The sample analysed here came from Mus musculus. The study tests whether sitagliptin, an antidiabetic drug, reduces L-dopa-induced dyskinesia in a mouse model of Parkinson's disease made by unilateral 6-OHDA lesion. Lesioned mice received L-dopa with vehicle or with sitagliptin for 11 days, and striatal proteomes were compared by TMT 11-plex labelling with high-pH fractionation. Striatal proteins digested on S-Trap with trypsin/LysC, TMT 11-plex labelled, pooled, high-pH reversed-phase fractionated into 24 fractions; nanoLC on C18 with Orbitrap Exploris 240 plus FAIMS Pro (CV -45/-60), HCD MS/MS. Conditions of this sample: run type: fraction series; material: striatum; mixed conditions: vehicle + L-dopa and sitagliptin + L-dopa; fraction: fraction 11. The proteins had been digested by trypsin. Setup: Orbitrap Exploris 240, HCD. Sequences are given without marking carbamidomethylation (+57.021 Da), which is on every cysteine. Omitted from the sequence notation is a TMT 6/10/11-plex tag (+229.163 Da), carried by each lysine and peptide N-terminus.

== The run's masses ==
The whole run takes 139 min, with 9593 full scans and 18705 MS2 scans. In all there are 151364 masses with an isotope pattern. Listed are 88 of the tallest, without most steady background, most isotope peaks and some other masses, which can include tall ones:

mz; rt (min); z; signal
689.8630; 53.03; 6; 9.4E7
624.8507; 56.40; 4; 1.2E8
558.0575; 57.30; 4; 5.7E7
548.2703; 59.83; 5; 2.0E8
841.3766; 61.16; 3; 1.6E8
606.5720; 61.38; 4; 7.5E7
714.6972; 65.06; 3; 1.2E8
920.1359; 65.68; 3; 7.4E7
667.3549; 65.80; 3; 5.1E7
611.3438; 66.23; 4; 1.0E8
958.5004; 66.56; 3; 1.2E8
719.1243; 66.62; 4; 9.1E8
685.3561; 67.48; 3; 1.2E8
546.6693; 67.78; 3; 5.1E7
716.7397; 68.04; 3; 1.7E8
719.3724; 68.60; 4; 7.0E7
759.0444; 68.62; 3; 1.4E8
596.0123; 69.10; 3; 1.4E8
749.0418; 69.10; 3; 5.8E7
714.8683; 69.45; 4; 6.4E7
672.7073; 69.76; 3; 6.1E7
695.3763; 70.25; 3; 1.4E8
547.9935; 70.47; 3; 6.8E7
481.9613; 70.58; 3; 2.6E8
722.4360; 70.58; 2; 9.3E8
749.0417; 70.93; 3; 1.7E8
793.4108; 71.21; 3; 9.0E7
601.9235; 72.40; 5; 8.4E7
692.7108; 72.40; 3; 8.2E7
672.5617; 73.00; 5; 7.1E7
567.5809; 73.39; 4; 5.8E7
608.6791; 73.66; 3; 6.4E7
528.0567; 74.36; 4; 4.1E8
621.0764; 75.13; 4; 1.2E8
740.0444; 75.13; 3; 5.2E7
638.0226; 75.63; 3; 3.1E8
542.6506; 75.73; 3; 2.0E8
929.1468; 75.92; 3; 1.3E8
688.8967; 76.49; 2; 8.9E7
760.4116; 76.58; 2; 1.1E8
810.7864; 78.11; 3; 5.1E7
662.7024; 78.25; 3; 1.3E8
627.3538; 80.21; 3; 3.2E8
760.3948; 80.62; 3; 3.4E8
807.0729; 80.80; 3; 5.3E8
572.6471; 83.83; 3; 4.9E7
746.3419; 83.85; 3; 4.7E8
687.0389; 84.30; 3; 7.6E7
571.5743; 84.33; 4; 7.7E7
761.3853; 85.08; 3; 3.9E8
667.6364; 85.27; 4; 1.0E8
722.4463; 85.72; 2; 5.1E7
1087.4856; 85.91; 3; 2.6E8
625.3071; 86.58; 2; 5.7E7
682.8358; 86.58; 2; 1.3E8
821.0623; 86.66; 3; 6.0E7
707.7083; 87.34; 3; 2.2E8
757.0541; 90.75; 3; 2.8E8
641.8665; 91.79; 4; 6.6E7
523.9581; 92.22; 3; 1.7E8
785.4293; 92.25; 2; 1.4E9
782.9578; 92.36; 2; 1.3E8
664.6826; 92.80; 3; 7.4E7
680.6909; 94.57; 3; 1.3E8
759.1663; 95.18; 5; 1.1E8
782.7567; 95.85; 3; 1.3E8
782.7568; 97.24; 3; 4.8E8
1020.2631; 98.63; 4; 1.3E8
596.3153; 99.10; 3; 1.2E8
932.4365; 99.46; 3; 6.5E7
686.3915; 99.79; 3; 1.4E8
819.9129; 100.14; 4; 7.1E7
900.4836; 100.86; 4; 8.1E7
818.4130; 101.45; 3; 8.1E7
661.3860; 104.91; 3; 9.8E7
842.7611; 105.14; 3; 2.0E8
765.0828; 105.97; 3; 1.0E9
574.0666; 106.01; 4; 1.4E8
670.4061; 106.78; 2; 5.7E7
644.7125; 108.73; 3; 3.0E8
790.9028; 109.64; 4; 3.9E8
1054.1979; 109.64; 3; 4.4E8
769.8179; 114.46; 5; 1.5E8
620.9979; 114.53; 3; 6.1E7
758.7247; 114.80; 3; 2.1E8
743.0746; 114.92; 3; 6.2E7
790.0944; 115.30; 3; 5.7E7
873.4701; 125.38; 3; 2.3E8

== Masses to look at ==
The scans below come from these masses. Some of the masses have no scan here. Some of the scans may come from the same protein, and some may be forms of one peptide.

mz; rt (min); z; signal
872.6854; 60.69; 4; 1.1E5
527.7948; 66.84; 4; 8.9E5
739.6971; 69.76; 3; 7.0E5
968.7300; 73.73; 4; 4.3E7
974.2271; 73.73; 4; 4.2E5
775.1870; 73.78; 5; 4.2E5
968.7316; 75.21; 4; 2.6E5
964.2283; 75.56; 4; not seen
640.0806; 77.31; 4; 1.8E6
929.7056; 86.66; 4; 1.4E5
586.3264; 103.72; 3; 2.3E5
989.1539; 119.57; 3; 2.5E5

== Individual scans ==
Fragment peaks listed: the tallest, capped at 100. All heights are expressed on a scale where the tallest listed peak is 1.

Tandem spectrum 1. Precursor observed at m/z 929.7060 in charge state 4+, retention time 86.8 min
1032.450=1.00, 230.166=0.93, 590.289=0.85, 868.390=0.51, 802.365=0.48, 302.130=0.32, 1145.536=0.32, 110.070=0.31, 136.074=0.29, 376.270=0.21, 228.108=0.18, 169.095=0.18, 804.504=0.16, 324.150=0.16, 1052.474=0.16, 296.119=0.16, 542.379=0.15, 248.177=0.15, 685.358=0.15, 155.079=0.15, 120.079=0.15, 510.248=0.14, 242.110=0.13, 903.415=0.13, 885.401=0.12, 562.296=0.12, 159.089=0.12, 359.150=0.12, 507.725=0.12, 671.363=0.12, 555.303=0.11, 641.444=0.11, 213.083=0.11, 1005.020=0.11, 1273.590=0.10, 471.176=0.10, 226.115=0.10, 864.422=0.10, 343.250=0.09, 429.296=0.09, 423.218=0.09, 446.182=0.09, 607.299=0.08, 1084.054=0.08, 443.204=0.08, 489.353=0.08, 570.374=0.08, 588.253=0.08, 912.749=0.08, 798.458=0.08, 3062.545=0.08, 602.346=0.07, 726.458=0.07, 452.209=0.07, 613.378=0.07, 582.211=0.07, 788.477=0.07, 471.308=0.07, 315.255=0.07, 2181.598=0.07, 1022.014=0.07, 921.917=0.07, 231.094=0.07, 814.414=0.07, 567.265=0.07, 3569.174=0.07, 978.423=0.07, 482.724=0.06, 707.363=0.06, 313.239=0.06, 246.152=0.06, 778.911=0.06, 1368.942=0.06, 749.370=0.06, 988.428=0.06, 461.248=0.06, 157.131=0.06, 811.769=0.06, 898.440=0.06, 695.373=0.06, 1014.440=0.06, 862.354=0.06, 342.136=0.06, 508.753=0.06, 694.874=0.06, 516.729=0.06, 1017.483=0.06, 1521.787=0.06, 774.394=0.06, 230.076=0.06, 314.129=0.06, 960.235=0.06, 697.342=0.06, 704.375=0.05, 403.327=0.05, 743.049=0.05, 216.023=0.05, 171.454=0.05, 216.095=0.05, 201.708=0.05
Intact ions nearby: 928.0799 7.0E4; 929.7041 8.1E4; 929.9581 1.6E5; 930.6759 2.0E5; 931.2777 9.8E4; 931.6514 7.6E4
Top hit: GSSEPDTEIQSGGGTEVYVLAKPSPPEVSGPAD (high)
Source protein: Tyrosine-protein phosphatase non-receptor type substrate 1 (Sirpa, P97797)
Labelled peaks:
| m/z | ion |
|---|---|
| 302.130 | y3 |
| 359.150 | y4 |
| 446.182 | y5 |
| 868.390 | y9 |
| 1052.474 | y11 |
| 461.248 | b3 |
| 590.289 | b4 |
| 802.365 | b6 |
| 903.415 | b7 |
| 1032.450 | b8 |
| 1145.536 | b9 |
| 1273.590 | b10 |
| 1084.054 | y19-H2O(2+) |
| 885.401 | b7-H2O |
| 1014.440 | b8-H2O |
| 562.296 | a4 |
| 216.095 | int GGT |
| 226.115 | int GPA |
| 242.110 | int SGP |
| 296.119 | int SEP-H2O |
| 314.129 | int SEP |
| 324.150 | int PPE |
| 423.218 | int PPEV |
| 510.248 | int PPEVS |
| 542.379 | int LAK |
| 567.265 | int PPEVSG |
| 607.299 | int PSPPEV |
| 613.378 | int AKPS |
| 641.444 | int VLAK |
| 136.074 | imm Y |
| 230.166 | cleaved tag |

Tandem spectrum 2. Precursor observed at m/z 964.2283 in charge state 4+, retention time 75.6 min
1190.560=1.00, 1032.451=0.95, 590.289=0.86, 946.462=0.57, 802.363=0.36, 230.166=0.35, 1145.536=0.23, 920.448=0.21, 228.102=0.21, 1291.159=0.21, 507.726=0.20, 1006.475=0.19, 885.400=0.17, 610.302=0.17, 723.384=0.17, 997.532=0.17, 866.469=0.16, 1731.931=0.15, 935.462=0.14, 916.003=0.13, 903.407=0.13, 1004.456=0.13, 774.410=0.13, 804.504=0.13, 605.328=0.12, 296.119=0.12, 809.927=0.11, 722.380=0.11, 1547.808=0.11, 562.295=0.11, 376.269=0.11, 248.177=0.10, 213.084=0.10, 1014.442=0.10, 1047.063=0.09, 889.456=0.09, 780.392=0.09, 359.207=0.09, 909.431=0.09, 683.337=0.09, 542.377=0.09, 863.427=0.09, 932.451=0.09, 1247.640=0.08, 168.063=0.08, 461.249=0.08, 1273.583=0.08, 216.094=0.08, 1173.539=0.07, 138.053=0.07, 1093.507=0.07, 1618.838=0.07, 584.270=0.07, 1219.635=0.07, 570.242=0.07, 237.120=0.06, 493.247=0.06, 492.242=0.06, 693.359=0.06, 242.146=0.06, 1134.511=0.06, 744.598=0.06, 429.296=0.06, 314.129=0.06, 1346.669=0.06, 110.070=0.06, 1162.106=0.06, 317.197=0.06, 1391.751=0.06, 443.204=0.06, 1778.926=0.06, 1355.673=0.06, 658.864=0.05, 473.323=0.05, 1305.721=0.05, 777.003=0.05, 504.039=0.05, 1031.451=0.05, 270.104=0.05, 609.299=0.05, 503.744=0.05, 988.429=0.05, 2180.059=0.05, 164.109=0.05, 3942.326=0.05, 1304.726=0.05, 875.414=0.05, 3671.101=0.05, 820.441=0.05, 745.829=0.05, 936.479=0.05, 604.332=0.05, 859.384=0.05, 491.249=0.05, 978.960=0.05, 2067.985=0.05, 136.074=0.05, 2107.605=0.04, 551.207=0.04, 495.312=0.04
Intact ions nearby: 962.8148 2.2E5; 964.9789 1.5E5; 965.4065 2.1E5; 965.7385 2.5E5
Relative to scan 1, the neutral mass is about 138.09 Da heavier. Shared peaks include scan 1's b3, b4, b6, b7, b8, b9 and b10. Moved by the same mass: that scan's y5 to 584.270 (y6 here), y9 to 1006.475 (y10 here), y11 to 1190.560 (y12 here).
Top hit: GSSEPDTEIQSGGGTEVYVLAKPSPPEVS[-18.0106]GPADR (low); GSSEPDTEIQSGGGTEVYVLAKPSPPEVSGPAD[-18.0106]R (very low)
Too few site-determining ions to place the modification firmly.
Source protein: Tyrosine-protein phosphatase non-receptor type substrate 1 (Sirpa, P97797)
Labelled peaks for the leading candidate:
| m/z | ion |
|---|---|
| 584.270 | y6 |
| 683.337 | y7 |
| 909.431 | y9 |
| 1006.475 | y10 |
| 503.744 | y10(2+) |
| 1093.507 | y11 |
| 1190.560 | y12 |
| 1547.808 | y13 |
| 774.410 | y13(2+) |
| 1618.838 | y14 |
| 809.927 | y14(2+) |
| 1731.931 | y15 |
| 866.469 | y15(2+) |
| 916.003 | y16(2+) |
| 997.532 | y17(2+) |
| 1047.063 | y18(2+) |
| 1162.106 | y20(2+) |
| 1247.640 | y23(2+) |
| 1291.159 | y24(2+) |
| 461.249 | b3 |
| 590.289 | b4 |
| 802.363 | b6 |
| 903.407 | b7 |
| 1032.451 | b8 |
| 1145.536 | b9 |
| 1273.583 | b10 |
| 1173.539 | y12-NH3 |
| 1346.669 | y25-NH3(2+) |
| 885.400 | b7-H2O |
| 1014.442 | b8-H2O |
| 562.295 | a4 |
| 875.414 | a7 |
| 1004.456 | a8 |
| 213.084 | int PD |
| 216.094 | int QS |
| 242.146 | int IQ |
| 296.119 | int SEP-H2O |
| 314.129 | int SEP |
| 429.296 | int AK |
| 542.377 | int LAK |
| 136.074 | imm Y |
| 230.166 | cleaved tag |

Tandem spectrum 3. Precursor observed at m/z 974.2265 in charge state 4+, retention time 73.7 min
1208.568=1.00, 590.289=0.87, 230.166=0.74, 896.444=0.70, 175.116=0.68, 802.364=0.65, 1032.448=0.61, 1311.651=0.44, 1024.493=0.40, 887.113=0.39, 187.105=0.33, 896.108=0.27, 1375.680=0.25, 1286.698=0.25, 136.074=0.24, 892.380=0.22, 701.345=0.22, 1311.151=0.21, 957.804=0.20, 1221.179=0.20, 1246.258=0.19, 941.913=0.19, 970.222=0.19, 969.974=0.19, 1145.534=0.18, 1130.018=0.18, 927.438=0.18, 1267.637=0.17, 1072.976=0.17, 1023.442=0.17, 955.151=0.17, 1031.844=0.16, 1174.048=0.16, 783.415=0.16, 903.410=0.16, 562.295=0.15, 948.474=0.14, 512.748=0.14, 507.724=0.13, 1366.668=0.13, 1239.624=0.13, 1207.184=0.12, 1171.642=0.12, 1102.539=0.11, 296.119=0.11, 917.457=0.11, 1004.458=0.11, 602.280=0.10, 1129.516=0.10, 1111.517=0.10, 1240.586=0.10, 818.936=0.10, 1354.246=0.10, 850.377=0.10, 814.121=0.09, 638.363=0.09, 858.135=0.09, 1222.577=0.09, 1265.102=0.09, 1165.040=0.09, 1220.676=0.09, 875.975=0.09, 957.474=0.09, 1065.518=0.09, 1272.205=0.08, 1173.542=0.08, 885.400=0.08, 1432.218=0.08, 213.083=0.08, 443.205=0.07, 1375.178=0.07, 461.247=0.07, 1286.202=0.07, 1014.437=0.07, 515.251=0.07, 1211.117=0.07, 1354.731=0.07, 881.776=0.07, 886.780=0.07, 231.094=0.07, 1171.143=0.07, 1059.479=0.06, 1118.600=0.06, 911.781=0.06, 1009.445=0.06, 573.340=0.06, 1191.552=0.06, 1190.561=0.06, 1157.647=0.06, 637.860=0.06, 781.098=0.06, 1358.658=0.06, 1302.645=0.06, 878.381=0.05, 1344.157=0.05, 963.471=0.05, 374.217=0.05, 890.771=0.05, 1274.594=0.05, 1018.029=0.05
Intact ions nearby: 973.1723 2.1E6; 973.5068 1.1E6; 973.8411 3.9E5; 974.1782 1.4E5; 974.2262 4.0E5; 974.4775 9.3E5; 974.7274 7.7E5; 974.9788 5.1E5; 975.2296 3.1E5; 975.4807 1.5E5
Top hit: no peptide assigned

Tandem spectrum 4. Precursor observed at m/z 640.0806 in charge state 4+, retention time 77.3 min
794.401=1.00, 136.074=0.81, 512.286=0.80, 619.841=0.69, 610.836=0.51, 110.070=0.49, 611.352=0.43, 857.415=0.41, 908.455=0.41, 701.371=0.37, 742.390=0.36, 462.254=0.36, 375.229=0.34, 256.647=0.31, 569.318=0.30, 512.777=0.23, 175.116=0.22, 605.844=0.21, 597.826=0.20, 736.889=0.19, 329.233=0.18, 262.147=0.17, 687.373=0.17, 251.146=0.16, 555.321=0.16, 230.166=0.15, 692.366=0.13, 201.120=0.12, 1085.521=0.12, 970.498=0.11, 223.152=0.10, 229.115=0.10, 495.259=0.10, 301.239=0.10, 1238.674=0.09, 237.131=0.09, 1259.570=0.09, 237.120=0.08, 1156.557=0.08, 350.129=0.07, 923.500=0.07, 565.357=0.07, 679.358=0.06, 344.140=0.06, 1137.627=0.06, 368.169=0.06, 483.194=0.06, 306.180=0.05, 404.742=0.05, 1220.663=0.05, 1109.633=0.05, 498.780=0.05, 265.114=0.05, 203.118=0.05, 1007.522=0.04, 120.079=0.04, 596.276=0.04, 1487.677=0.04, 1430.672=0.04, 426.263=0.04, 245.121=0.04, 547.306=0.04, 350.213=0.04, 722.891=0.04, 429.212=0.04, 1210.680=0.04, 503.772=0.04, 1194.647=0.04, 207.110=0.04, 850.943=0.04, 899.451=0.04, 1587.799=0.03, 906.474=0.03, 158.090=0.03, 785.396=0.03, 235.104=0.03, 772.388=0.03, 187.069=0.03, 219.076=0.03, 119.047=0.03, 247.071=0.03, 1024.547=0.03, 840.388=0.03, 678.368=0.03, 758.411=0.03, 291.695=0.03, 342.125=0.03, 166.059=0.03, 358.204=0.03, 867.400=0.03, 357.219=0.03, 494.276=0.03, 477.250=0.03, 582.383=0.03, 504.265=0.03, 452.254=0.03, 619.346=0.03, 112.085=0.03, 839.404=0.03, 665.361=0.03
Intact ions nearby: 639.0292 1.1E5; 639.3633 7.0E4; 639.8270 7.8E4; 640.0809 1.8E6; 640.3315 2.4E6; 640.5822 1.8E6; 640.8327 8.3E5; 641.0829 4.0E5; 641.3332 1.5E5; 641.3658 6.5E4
Top hit: VPRPEDTLTYADLDMVHLSR (very high)
Source protein: Tyrosine-protein phosphatase non-receptor type substrate 1 (Sirpa, P97797)
Labelled peaks:
| m/z | ion |
|---|---|
| 175.116 | y1 |
| 262.147 | y2 |
| 375.229 | y3 |
| 512.286 | y4 |
| 256.647 | y4(2+) |
| 611.352 | y5 |
| 306.180 | y5(2+) |
| 742.390 | y6 |
| 857.415 | y7 |
| 429.212 | y7(2+) |
| 970.498 | y8 |
| 1085.521 | y9 |
| 1156.557 | y10 |
| 329.233 | b1 |
| 582.383 | b3 |
| 291.695 | b3(2+) |
| 404.742 | b5(2+) |
| 923.500 | b6 |
| 462.254 | b6(2+) |
| 1024.547 | b7 |
| 512.777 | b7(2+) |
| 1137.627 | b8 |
| 569.318 | b8(2+) |
| 1238.674 | b9 |
| 619.841 | b9(2+) |
| 701.371 | b10(2+) |
| 736.889 | b11(2+) |
| 1587.799 | b12 |
| 794.401 | b12(2+) |
| 850.943 | b13(2+) |
| 908.455 | b14(2+) |
| 158.090 | y1-NH3 |
| 245.121 | y2-NH3 |
| 357.219 | y3-H2O |
| 358.204 | y3-NH3 |
| 494.276 | y4-H2O |
| 495.259 | y4-NH3 |
| 839.404 | y7-H2O |
| 840.388 | y7-NH3 |
| 565.357 | b3-NH3 |
| 906.474 | b6-NH3 |
| 1007.522 | b7-NH3 |
| 503.772 | b7-H2O(2+) |
| 504.265 | b7-NH3(2+) |
| 1220.663 | b9-H2O |
| 610.836 | b9-H2O(2+) |
| 692.366 | b10-H2O(2+) |
| 785.396 | b12-H2O(2+) |
| 899.451 | b14-H2O(2+) |
| 301.239 | a1 |
| 1109.633 | a8 |
| 1210.680 | a9 |
| 187.069 | int AD |
| 201.120 | int LS |
| 207.110 | int YA-CO |
| 219.076 | int DM-CO |
| 223.152 | int HL-CO |
| 229.115 | int DL |
| 235.104 | int YA |
| 237.120 | int TY-CO |
| 237.131 | int VH |
| 247.071 | int DM |
| 251.146 | int HL |
| 265.114 | int TY |
| 342.125 | int PED |
| 344.140 | int DLD |
| 350.129 | int YAD |
| 350.213 | int VHL |
| 368.169 | int MVH |
| 483.194 | int DMVH |
| 110.070 | imm H |
| 112.085 | imm R-NH3 |
| 136.074 | imm Y |
| 230.166 | cleaved tag |

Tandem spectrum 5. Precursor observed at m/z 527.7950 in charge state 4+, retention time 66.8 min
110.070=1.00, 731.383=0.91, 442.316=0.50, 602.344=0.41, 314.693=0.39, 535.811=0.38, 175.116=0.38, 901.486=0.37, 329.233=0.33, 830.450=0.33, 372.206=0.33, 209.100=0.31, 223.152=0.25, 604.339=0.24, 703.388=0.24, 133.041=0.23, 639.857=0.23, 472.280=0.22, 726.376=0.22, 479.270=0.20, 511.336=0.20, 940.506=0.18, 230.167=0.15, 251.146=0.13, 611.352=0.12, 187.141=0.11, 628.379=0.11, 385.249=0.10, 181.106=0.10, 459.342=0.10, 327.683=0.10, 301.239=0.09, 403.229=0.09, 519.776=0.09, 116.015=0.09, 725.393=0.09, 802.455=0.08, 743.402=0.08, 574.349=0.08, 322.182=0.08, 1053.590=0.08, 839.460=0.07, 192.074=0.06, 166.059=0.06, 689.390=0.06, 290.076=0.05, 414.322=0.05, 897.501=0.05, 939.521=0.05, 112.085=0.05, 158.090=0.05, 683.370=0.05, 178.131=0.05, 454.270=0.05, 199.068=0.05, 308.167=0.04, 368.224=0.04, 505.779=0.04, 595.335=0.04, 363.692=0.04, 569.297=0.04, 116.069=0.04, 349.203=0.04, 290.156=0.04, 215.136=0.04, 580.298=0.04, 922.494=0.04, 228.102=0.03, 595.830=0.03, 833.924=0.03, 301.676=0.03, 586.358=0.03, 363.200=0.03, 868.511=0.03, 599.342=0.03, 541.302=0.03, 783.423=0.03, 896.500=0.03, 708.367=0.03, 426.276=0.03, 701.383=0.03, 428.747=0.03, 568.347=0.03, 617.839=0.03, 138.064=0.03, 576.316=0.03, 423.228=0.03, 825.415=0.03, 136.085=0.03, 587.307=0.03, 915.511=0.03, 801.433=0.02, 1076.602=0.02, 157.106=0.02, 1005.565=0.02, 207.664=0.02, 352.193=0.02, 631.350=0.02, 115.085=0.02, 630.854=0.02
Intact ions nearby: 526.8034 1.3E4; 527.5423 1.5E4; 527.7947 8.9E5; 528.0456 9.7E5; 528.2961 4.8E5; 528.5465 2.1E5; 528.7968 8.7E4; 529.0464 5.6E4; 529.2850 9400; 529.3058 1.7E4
Top hit: VICEVAHITLDRSPLR (very high)
Source protein: Tyrosine-protein phosphatase non-receptor type substrate 1 (Sirpa, P97797)
Labelled peaks:
| m/z | ion |
|---|---|
| 175.116 | y1 |
| 385.249 | y3 |
| 472.280 | y4 |
| 628.379 | y5 |
| 314.693 | y5(2+) |
| 743.402 | y6 |
| 372.206 | y6(2+) |
| 428.747 | y7(2+) |
| 479.270 | y8(2+) |
| 535.811 | y9(2+) |
| 604.339 | y10(2+) |
| 403.229 | y10(3+) |
| 639.857 | y11(2+) |
| 689.390 | y12(2+) |
| 833.924 | y14(2+) |
| 329.233 | b1 |
| 442.316 | b2 |
| 602.344 | b3 |
| 731.383 | b4 |
| 830.450 | b5 |
| 901.486 | b6 |
| 519.776 | b7(2+) |
| 576.316 | b8(2+) |
| 157.106 | y1-H2O |
| 158.090 | y1-NH3 |
| 368.224 | y3-NH3 |
| 454.270 | y4-H2O |
| 611.352 | y5-NH3 |
| 725.393 | y6-H2O |
| 726.376 | y6-NH3 |
| 363.200 | y6-H2O(2+) |
| 363.692 | y6-NH3(2+) |
| 839.460 | y7-NH3 |
| 939.521 | y8-H2O |
| 940.506 | y8-NH3 |
| 1053.590 | y9-NH3 |
| 595.335 | y10-H2O(2+) |
| 595.830 | y10-NH3(2+) |
| 630.854 | y11-H2O(2+) |
| 631.350 | y11-NH3(2+) |
| 825.415 | y14-NH3(2+) |
| 617.839 | b9-H2O(2+) |
| 301.239 | a1 |
| 414.322 | a2 |
| 574.349 | a3 |
| 802.455 | a5 |
| 703.388 | precursor(3+) |
| 181.106 | int AH-CO |
| 187.141 | int IT-CO |
| 209.100 | int AH |
| 215.136 | int IT |
| 223.152 | int HI-CO |
| 251.146 | int HI |
| 290.076 | int CE |
| 308.167 | int VAH |
| 322.182 | int AHI |
| 352.193 | int HIT |
| 423.228 | int AHIT |
| 110.070 | imm H |
| 112.085 | imm R-NH3 |
| 133.041 | imm C(cam) |
| 230.167 | cleaved tag |

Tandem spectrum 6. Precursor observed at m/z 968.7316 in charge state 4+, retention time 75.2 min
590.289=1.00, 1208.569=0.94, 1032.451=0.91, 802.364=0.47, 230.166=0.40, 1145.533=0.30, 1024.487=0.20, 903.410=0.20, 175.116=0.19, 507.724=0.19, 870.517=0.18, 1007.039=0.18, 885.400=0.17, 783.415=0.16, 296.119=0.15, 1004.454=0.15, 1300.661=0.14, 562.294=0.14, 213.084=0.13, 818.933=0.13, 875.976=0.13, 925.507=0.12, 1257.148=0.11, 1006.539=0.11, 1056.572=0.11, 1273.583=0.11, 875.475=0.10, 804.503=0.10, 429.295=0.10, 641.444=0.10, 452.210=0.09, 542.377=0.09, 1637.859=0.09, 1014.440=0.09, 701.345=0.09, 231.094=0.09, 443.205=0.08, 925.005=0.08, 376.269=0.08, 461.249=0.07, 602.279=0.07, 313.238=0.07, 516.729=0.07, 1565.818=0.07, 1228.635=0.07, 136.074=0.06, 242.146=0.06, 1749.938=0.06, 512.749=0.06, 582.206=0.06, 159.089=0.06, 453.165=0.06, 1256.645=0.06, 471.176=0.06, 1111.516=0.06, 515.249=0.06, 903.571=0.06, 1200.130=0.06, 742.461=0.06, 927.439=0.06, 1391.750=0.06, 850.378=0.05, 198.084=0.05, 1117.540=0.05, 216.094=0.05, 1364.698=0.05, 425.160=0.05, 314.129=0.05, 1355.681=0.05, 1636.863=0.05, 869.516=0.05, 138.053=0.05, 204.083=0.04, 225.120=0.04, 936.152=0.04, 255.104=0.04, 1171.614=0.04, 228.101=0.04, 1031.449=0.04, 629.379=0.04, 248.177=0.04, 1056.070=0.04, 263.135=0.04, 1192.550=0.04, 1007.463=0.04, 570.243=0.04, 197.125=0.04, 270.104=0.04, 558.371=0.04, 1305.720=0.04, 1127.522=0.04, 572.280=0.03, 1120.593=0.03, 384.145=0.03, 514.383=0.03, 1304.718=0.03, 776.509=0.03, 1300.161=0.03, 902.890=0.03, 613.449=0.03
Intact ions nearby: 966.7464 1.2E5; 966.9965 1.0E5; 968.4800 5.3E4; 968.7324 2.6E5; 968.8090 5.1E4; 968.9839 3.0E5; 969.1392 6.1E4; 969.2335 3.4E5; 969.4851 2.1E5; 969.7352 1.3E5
Relative to scan 1, the neutral mass is about 156.10 Da heavier. Shared peaks include scan 1's b3, b4, b6, b7, b8, b9 and b10. Moved by the same mass: scan 1's y4 to 515.249 (y5 here), y5 to 602.279 (y6 here), y9 to 1024.487 (y10 here), y11 to 1208.569 (y12 here).
Top hit: GSSEPDTEIQSGGGTEVYVLAKPSPPEVSGPADR (very high)
Source protein: Tyrosine-protein phosphatase non-receptor type substrate 1 (Sirpa, P97797)
Labelled peaks:
| m/z | ion |
|---|---|
| 175.116 | y1 |
| 515.249 | y5 |
| 602.279 | y6 |
| 701.345 | y7 |
| 927.439 | y9 |
| 1024.487 | y10 |
| 512.749 | y10(2+) |
| 1111.516 | y11 |
| 1208.569 | y12 |
| 1565.818 | y13 |
| 783.415 | y13(2+) |
| 1636.863 | y14 |
| 818.933 | y14(2+) |
| 1749.938 | y15 |
| 875.475 | y15(2+) |
| 925.005 | y16(2+) |
| 1006.539 | y17(2+) |
| 1056.070 | y18(2+) |
| 1120.593 | y19(2+) |
| 1256.645 | y23(2+) |
| 1300.161 | y24(2+) |
| 461.249 | b3 |
| 590.289 | b4 |
| 802.364 | b6 |
| 903.410 | b7 |
| 1032.451 | b8 |
| 1145.533 | b9 |
| 1273.583 | b10 |
| 1007.463 | y10-NH3 |
| 1355.681 | y25-NH3(2+) |
| 572.280 | b4-H2O |
| 885.400 | b7-H2O |
| 1014.440 | b8-H2O |
| 1127.522 | b9-H2O |
| 562.294 | a4 |
| 1004.454 | a8 |
| 1117.540 | a9 |
| 198.084 | int QS-H2O |
| 213.084 | int PD |
| 216.094 | int QS |
| 231.094 | int TE |
| 242.146 | int IQ |
| 263.135 | int VY |
| 296.119 | int SEP-H2O |
| 314.129 | int SEP |
| 429.295 | int AK |
| 542.377 | int LAK |
| 641.444 | int VLAK |
| 136.074 | imm Y |
| 230.166 | cleaved tag |
| 875.976 | y15(2+) 13C |
| 925.507 | y16(2+) 13C |
| 1007.039 | y17(2+) 13C |
| 1257.148 | y23(2+) 13C |
| 1637.859 | y14 13C |

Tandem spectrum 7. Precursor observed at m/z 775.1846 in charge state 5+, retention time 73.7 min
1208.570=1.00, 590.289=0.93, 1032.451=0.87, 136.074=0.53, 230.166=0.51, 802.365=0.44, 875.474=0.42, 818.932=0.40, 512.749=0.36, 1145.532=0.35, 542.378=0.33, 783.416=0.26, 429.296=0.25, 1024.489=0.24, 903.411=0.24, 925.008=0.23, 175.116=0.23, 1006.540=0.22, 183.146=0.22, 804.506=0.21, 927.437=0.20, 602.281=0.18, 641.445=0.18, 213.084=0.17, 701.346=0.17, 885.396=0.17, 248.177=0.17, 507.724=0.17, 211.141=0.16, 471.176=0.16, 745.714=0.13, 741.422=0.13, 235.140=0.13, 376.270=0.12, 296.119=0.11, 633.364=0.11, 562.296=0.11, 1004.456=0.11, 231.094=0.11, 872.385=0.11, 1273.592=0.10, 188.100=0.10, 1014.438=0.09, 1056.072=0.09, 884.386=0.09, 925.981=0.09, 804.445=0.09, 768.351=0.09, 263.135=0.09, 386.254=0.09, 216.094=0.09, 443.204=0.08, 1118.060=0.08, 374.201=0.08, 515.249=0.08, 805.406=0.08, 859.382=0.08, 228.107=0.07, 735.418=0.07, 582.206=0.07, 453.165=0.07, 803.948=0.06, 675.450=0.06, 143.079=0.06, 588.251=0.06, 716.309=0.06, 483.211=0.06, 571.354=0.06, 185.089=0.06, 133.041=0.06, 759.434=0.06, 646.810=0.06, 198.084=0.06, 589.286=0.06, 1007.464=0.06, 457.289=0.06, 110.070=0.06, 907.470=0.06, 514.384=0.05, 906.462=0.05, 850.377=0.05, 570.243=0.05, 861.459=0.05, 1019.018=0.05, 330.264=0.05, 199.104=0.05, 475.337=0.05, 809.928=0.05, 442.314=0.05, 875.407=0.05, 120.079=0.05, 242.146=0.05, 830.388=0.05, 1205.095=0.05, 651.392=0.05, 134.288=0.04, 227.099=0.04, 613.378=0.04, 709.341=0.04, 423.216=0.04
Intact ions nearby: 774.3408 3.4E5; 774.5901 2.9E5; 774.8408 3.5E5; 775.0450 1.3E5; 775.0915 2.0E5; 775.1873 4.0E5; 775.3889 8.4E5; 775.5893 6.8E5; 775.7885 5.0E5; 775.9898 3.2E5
The same neutral mass as scan 6, at another charge. Shared peaks include that scan's y10(2+), y12, y13(2+), y14(2+), y15(2+), y16(2+), y17(2+) and y18(2+).
Top hit: GSSEPDTEIQSGGGTEVYVLAKPSPPEVSGPADR (very high)
Source protein: Tyrosine-protein phosphatase non-receptor type substrate 1 (Sirpa, P97797)
Labelled peaks:
| m/z | ion |
|---|---|
| 175.116 | y1 |
| 515.249 | y5 |
| 602.281 | y6 |
| 701.346 | y7 |
| 830.388 | y8 |
| 927.437 | y9 |
| 1024.489 | y10 |
| 512.749 | y10(2+) |
| 1208.570 | y12 |
| 783.416 | y13(2+) |
| 818.932 | y14(2+) |
| 875.474 | y15(2+) |
| 925.008 | y16(2+) |
| 1006.540 | y17(2+) |
| 1056.072 | y18(2+) |
| 590.289 | b4 |
| 802.365 | b6 |
| 903.411 | b7 |
| 1032.451 | b8 |
| 1145.532 | b9 |
| 1273.592 | b10 |
| 1007.464 | y10-NH3 |
| 809.928 | y14-H2O(2+) |
| 885.396 | b7-H2O |
| 1014.438 | b8-H2O |
| 562.296 | a4 |
| 1004.456 | a8 |
| 185.089 | int PS |
| 188.100 | int QS-CO |
| 198.084 | int QS-H2O |
| 199.104 | int EP-CO |
| 213.084 | int PD |
| 216.094 | int QS |
| 227.099 | int EP |
| 231.094 | int TE |
| 235.140 | int VY-CO |
| 242.146 | int IQ |
| 263.135 | int VY |
| 423.216 | int PPEV |
| 429.296 | int AK |
| 542.378 | int LAK |
| 613.378 | int AKPS |
| 641.445 | int VLAK |
| 136.074 | imm Y |
| 230.166 | cleaved tag |

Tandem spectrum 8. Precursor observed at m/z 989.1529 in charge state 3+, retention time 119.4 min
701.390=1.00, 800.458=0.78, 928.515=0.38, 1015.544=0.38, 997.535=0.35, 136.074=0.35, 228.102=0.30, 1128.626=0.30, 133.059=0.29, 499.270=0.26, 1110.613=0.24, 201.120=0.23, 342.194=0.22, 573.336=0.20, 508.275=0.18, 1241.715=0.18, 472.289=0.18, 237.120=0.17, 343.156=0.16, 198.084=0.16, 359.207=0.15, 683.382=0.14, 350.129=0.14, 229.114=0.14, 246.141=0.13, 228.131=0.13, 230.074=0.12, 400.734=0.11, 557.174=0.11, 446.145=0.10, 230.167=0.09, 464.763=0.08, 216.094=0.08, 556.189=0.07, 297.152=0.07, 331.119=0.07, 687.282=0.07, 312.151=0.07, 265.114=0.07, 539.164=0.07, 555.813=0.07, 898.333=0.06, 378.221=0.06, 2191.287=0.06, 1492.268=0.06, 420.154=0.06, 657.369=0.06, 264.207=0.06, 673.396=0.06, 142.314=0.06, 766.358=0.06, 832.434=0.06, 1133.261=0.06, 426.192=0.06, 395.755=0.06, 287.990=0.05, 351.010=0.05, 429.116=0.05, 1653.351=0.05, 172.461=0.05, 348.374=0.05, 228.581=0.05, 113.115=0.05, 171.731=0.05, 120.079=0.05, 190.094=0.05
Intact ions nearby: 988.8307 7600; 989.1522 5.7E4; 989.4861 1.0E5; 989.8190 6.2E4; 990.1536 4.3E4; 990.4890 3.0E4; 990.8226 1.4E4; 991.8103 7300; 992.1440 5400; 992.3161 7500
Top hit: EITQVQSLIQDTNDINDITYADLN (high)
Source protein: Tyrosine-protein phosphatase non-receptor type substrate 1 (Sirpa, P97797)
Labelled peaks:
| m/z | ion |
|---|---|
| 133.059 | y1 |
| 246.141 | y2 |
| 359.207 | b1 |
| 472.289 | b2 |
| 573.336 | b3 |
| 701.390 | b4 |
| 800.458 | b5 |
| 928.515 | b6 |
| 1015.544 | b7 |
| 1128.626 | b8 |
| 1241.715 | b9 |
| 228.131 | y2-H2O |
| 229.114 | y2-NH3 |
| 343.156 | y3-H2O |
| 683.382 | b4-H2O |
| 997.535 | b7-H2O |
| 1110.613 | b8-H2O |
| 673.396 | a4 |
| 198.084 | int QS-H2O |
| 201.120 | int SL |
| 216.094 | int QS |
| 230.074 | int ND |
| 237.120 | int TY-CO |
| 265.114 | int TY |
| 331.119 | int DTN |
| 350.129 | int YAD |
| 446.145 | int DTND |
| 136.074 | imm Y |
| 230.167 | cleaved tag |

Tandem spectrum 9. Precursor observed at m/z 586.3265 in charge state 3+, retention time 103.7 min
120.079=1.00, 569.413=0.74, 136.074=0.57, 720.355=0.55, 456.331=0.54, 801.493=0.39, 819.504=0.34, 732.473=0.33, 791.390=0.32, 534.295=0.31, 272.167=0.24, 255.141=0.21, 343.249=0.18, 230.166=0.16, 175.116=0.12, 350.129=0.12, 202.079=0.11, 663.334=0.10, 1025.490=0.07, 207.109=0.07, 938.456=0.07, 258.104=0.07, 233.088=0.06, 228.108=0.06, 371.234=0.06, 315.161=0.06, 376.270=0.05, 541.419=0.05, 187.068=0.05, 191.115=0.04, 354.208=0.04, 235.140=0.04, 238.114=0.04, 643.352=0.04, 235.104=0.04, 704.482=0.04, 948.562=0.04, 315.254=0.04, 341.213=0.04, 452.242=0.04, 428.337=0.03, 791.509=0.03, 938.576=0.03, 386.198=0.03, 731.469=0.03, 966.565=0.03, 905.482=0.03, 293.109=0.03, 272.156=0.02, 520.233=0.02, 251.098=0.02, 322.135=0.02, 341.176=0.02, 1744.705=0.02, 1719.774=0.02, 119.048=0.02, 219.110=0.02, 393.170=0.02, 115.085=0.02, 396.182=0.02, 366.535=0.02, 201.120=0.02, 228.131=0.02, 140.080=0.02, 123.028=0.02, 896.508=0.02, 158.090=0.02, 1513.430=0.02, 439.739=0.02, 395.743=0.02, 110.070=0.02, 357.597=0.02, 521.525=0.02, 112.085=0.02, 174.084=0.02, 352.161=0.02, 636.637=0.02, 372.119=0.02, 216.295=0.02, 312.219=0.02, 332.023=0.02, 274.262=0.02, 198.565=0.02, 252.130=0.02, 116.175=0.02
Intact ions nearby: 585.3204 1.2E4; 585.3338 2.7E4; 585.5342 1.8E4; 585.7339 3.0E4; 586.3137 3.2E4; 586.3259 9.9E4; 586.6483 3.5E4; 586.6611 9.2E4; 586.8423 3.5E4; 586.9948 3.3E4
Top hit: LLIYSFAGEYVPR (very high)
Source protein: Tyrosine-protein phosphatase non-receptor type substrate 1 (Sirpa, P97797)
Labelled peaks:
| m/z | ion |
|---|---|
| 175.116 | y1 |
| 272.167 | y2 |
| 371.234 | y3 |
| 534.295 | y4 |
| 663.334 | y5 |
| 720.355 | y6 |
| 791.390 | y7 |
| 938.456 | y8 |
| 1025.490 | y9 |
| 343.249 | b1 |
| 456.331 | b2 |
| 569.413 | b3 |
| 732.473 | b4 |
| 819.504 | b5 |
| 966.565 | b6 |
| 158.090 | y1-NH3 |
| 255.141 | y2-NH3 |
| 354.208 | y3-NH3 |
| 801.493 | b5-H2O |
| 948.562 | b6-H2O |
| 315.254 | a1 |
| 428.337 | a2 |
| 541.419 | a3 |
| 704.482 | a4 |
| 791.509 | a5 |
| 938.576 | a6 |
| 187.068 | int GE |
| 191.115 | int FA-CO |
| 207.109 | int SF-CO |
| 219.110 | int FA |
| 233.088 | int YS-H2O |
| 235.104 | int SF |
| 251.098 | int YS |
| 258.104 | int AGE |
| 293.109 | int EY |
| 350.129 | int GEY |
| 112.085 | imm R-NH3 |
| 120.079 | imm F |
| 136.074 | imm Y |
| 230.166 | cleaved tag |

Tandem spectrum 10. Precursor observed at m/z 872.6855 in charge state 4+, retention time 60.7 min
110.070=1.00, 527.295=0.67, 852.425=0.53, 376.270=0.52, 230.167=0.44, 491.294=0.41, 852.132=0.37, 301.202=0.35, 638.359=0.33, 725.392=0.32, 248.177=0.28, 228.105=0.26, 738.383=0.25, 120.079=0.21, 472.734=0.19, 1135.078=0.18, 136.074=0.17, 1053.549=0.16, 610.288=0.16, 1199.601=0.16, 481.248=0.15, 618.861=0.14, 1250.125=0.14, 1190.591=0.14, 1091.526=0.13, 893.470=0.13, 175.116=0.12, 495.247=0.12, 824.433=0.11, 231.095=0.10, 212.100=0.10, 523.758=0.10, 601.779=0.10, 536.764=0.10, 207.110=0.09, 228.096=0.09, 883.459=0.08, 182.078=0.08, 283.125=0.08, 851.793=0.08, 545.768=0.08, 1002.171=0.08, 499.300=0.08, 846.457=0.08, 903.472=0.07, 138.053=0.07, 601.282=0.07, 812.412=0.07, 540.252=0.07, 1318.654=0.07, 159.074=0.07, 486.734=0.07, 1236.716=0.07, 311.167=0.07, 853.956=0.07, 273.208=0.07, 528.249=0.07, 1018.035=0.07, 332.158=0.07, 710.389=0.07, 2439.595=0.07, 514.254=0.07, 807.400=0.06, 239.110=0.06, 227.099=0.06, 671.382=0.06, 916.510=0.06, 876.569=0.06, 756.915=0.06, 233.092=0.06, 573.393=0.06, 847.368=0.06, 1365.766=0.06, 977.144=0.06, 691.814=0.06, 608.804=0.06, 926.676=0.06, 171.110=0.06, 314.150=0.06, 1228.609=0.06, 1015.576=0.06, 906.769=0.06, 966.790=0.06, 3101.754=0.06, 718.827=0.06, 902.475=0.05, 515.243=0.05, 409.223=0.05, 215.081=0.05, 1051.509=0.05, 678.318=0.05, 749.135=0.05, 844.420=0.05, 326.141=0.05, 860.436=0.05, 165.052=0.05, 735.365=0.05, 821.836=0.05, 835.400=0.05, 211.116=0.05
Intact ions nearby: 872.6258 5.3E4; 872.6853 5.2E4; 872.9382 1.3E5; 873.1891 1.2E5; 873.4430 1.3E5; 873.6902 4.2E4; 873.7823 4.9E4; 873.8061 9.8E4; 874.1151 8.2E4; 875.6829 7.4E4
Top hit: APEPNNHTEYASIETGKVPRPEDTLTY (high)
Source protein: Tyrosine-protein phosphatase non-receptor type substrate 1 (Sirpa, P97797)
Labelled peaks:
| m/z | ion |
|---|---|
| 182.078 | y1 |
| 283.125 | y2 |
| 1091.526 | y9 |
| 1190.591 | y10 |
| 1018.035 | y16(2+) |
| 1053.549 | y17(2+) |
| 1135.078 | y18(2+) |
| 1199.601 | y19(2+) |
| 1250.125 | y20(2+) |
| 1318.654 | y21(2+) |
| 301.202 | b1 |
| 527.295 | b3 |
| 738.383 | b5 |
| 852.425 | b6 |
| 495.247 | b7(2+) |
| 545.768 | b8(2+) |
| 610.288 | b9(2+) |
| 691.814 | b10(2+) |
| 835.400 | b6-NH3 |
| 486.734 | b7-NH3(2+) |
| 536.764 | b8-H2O(2+) |
| 601.282 | b9-H2O(2+) |
| 601.779 | b9-NH3(2+) |
| 718.827 | b11-NH3(2+) |
| 273.208 | a1 |
| 499.300 | a3 |
| 710.389 | a5 |
| 824.433 | a6 |
| 326.141 | int PNN |
| 110.070 | imm H |
| 136.074 | imm Y |
| 230.167 | cleaved tag |

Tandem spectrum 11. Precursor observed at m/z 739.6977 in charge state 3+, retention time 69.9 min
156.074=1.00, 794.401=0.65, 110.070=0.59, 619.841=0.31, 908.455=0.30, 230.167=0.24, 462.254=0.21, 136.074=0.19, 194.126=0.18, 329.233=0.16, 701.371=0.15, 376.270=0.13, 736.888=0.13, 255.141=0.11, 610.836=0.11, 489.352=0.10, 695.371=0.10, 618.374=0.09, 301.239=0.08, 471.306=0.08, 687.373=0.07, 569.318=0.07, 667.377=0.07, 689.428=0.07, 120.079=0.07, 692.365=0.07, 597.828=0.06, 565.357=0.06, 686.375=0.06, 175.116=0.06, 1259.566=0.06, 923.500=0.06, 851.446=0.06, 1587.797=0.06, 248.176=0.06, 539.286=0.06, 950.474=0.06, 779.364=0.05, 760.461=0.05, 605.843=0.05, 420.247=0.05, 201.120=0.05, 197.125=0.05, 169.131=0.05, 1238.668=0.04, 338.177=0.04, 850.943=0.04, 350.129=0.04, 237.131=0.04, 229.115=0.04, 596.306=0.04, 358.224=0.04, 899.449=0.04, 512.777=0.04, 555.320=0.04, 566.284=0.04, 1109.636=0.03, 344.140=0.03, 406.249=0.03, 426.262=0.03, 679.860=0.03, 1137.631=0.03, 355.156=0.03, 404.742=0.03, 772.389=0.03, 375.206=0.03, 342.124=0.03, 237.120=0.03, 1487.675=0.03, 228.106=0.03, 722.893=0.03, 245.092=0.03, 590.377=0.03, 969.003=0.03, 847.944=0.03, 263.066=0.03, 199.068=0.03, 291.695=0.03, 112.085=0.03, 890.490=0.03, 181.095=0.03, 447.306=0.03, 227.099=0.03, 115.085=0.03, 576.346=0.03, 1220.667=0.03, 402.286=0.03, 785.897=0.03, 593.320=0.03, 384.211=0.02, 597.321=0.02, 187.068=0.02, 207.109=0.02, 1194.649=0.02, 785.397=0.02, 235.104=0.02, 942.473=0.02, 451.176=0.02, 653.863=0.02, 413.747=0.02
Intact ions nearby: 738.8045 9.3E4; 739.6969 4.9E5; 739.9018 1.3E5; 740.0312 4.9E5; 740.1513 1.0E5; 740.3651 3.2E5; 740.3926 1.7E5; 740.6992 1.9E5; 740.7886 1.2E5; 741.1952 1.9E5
Against scan 4, this peptide measures about 340.22 Da lighter. Recurring here: scan 4's b9, b9(2+), b10(2+), b11(2+), b12, b12(2+), b13(2+) and b14(2+).
Top hit: VPRPEDTLTYADLDM[+15.9949]VH (very high)
Source protein: Tyrosine-protein phosphatase non-receptor type substrate 1 (Sirpa, P97797)
Labelled peaks:
| m/z | ion |
|---|---|
| 156.074 | y1 |
| 255.141 | y2 |
| 329.233 | b1 |
| 291.695 | b3(2+) |
| 404.742 | b5(2+) |
| 923.500 | b6 |
| 462.254 | b6(2+) |
| 512.777 | b7(2+) |
| 1137.631 | b8 |
| 569.318 | b8(2+) |
| 1238.668 | b9 |
| 619.841 | b9(2+) |
| 701.371 | b10(2+) |
| 736.888 | b11(2+) |
| 1587.797 | b12 |
| 794.401 | b12(2+) |
| 850.943 | b13(2+) |
| 908.455 | b14(2+) |
| 237.131 | y2-H2O |
| 338.177 | y3-CH4SO |
| 566.284 | y5-CH4SO |
| 565.357 | b3-NH3 |
| 1220.667 | b9-H2O |
| 610.836 | b9-H2O(2+) |
| 692.365 | b10-H2O(2+) |
| 785.397 | b12-H2O(2+) |
| 899.449 | b14-H2O(2+) |
| 301.239 | a1 |
| 1109.636 | a8 |
| 187.068 | int AD |
| 201.120 | int DL-CO |
| 207.109 | int YA-CO |
| 227.099 | int PE |
| 229.115 | int DL |
| 235.104 | int YA |
| 263.066 | int DM[+15.9949] |
| 342.124 | int PED |
| 344.140 | int DLD |
| 350.129 | int YAD |
| 451.176 | int TYAD |
| 110.070 | imm H |
| 112.085 | imm R-NH3 |
| 136.074 | imm Y |
| 230.167 | cleaved tag |
| 785.897 | b12-H2O(2+) 13C |
| 851.446 | b13(2+) 13C |

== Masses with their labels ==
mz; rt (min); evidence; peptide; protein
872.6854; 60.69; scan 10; APEPNNHTEYASIETGKVPRPEDTLTY; Sirpa
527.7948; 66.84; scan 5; VICEVAHITLDRSPLR; Sirpa
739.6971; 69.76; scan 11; VPRPEDTLTYADLDM[+15.9949]VH; Sirpa
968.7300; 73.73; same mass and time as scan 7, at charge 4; GSSEPDTEIQSGGGTEVYVLAKPSPPEVSGPADR; Sirpa
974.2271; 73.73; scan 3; not assigned; -
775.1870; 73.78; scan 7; GSSEPDTEIQSGGGTEVYVLAKPSPPEVSGPADR; Sirpa
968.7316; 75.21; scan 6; GSSEPDTEIQSGGGTEVYVLAKPSPPEVSGPADR; Sirpa
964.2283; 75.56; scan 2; GSSEPDTEIQSGGGTEVYVLAKPSPPEVS[-18.0106]GPADR (site uncertain); Sirpa
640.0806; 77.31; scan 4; VPRPEDTLTYADLDMVHLSR; Sirpa
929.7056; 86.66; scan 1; GSSEPDTEIQSGGGTEVYVLAKPSPPEVSGPAD; Sirpa
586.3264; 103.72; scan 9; LLIYSFAGEYVPR; Sirpa
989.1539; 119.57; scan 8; EITQVQSLIQDTNDINDITYADLN; Sirpa

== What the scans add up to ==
- Scans 1, 2, 4, 5, 6, 7, 8, 9, 10 and 11: 8 peptides of Tyrosine-protein phosphatase non-receptor type substrate 1 (Sirpa, P97797). These scans cover residues 77-89, 127-160, 227-242, 421-444 and 455-491 of its 513 residues.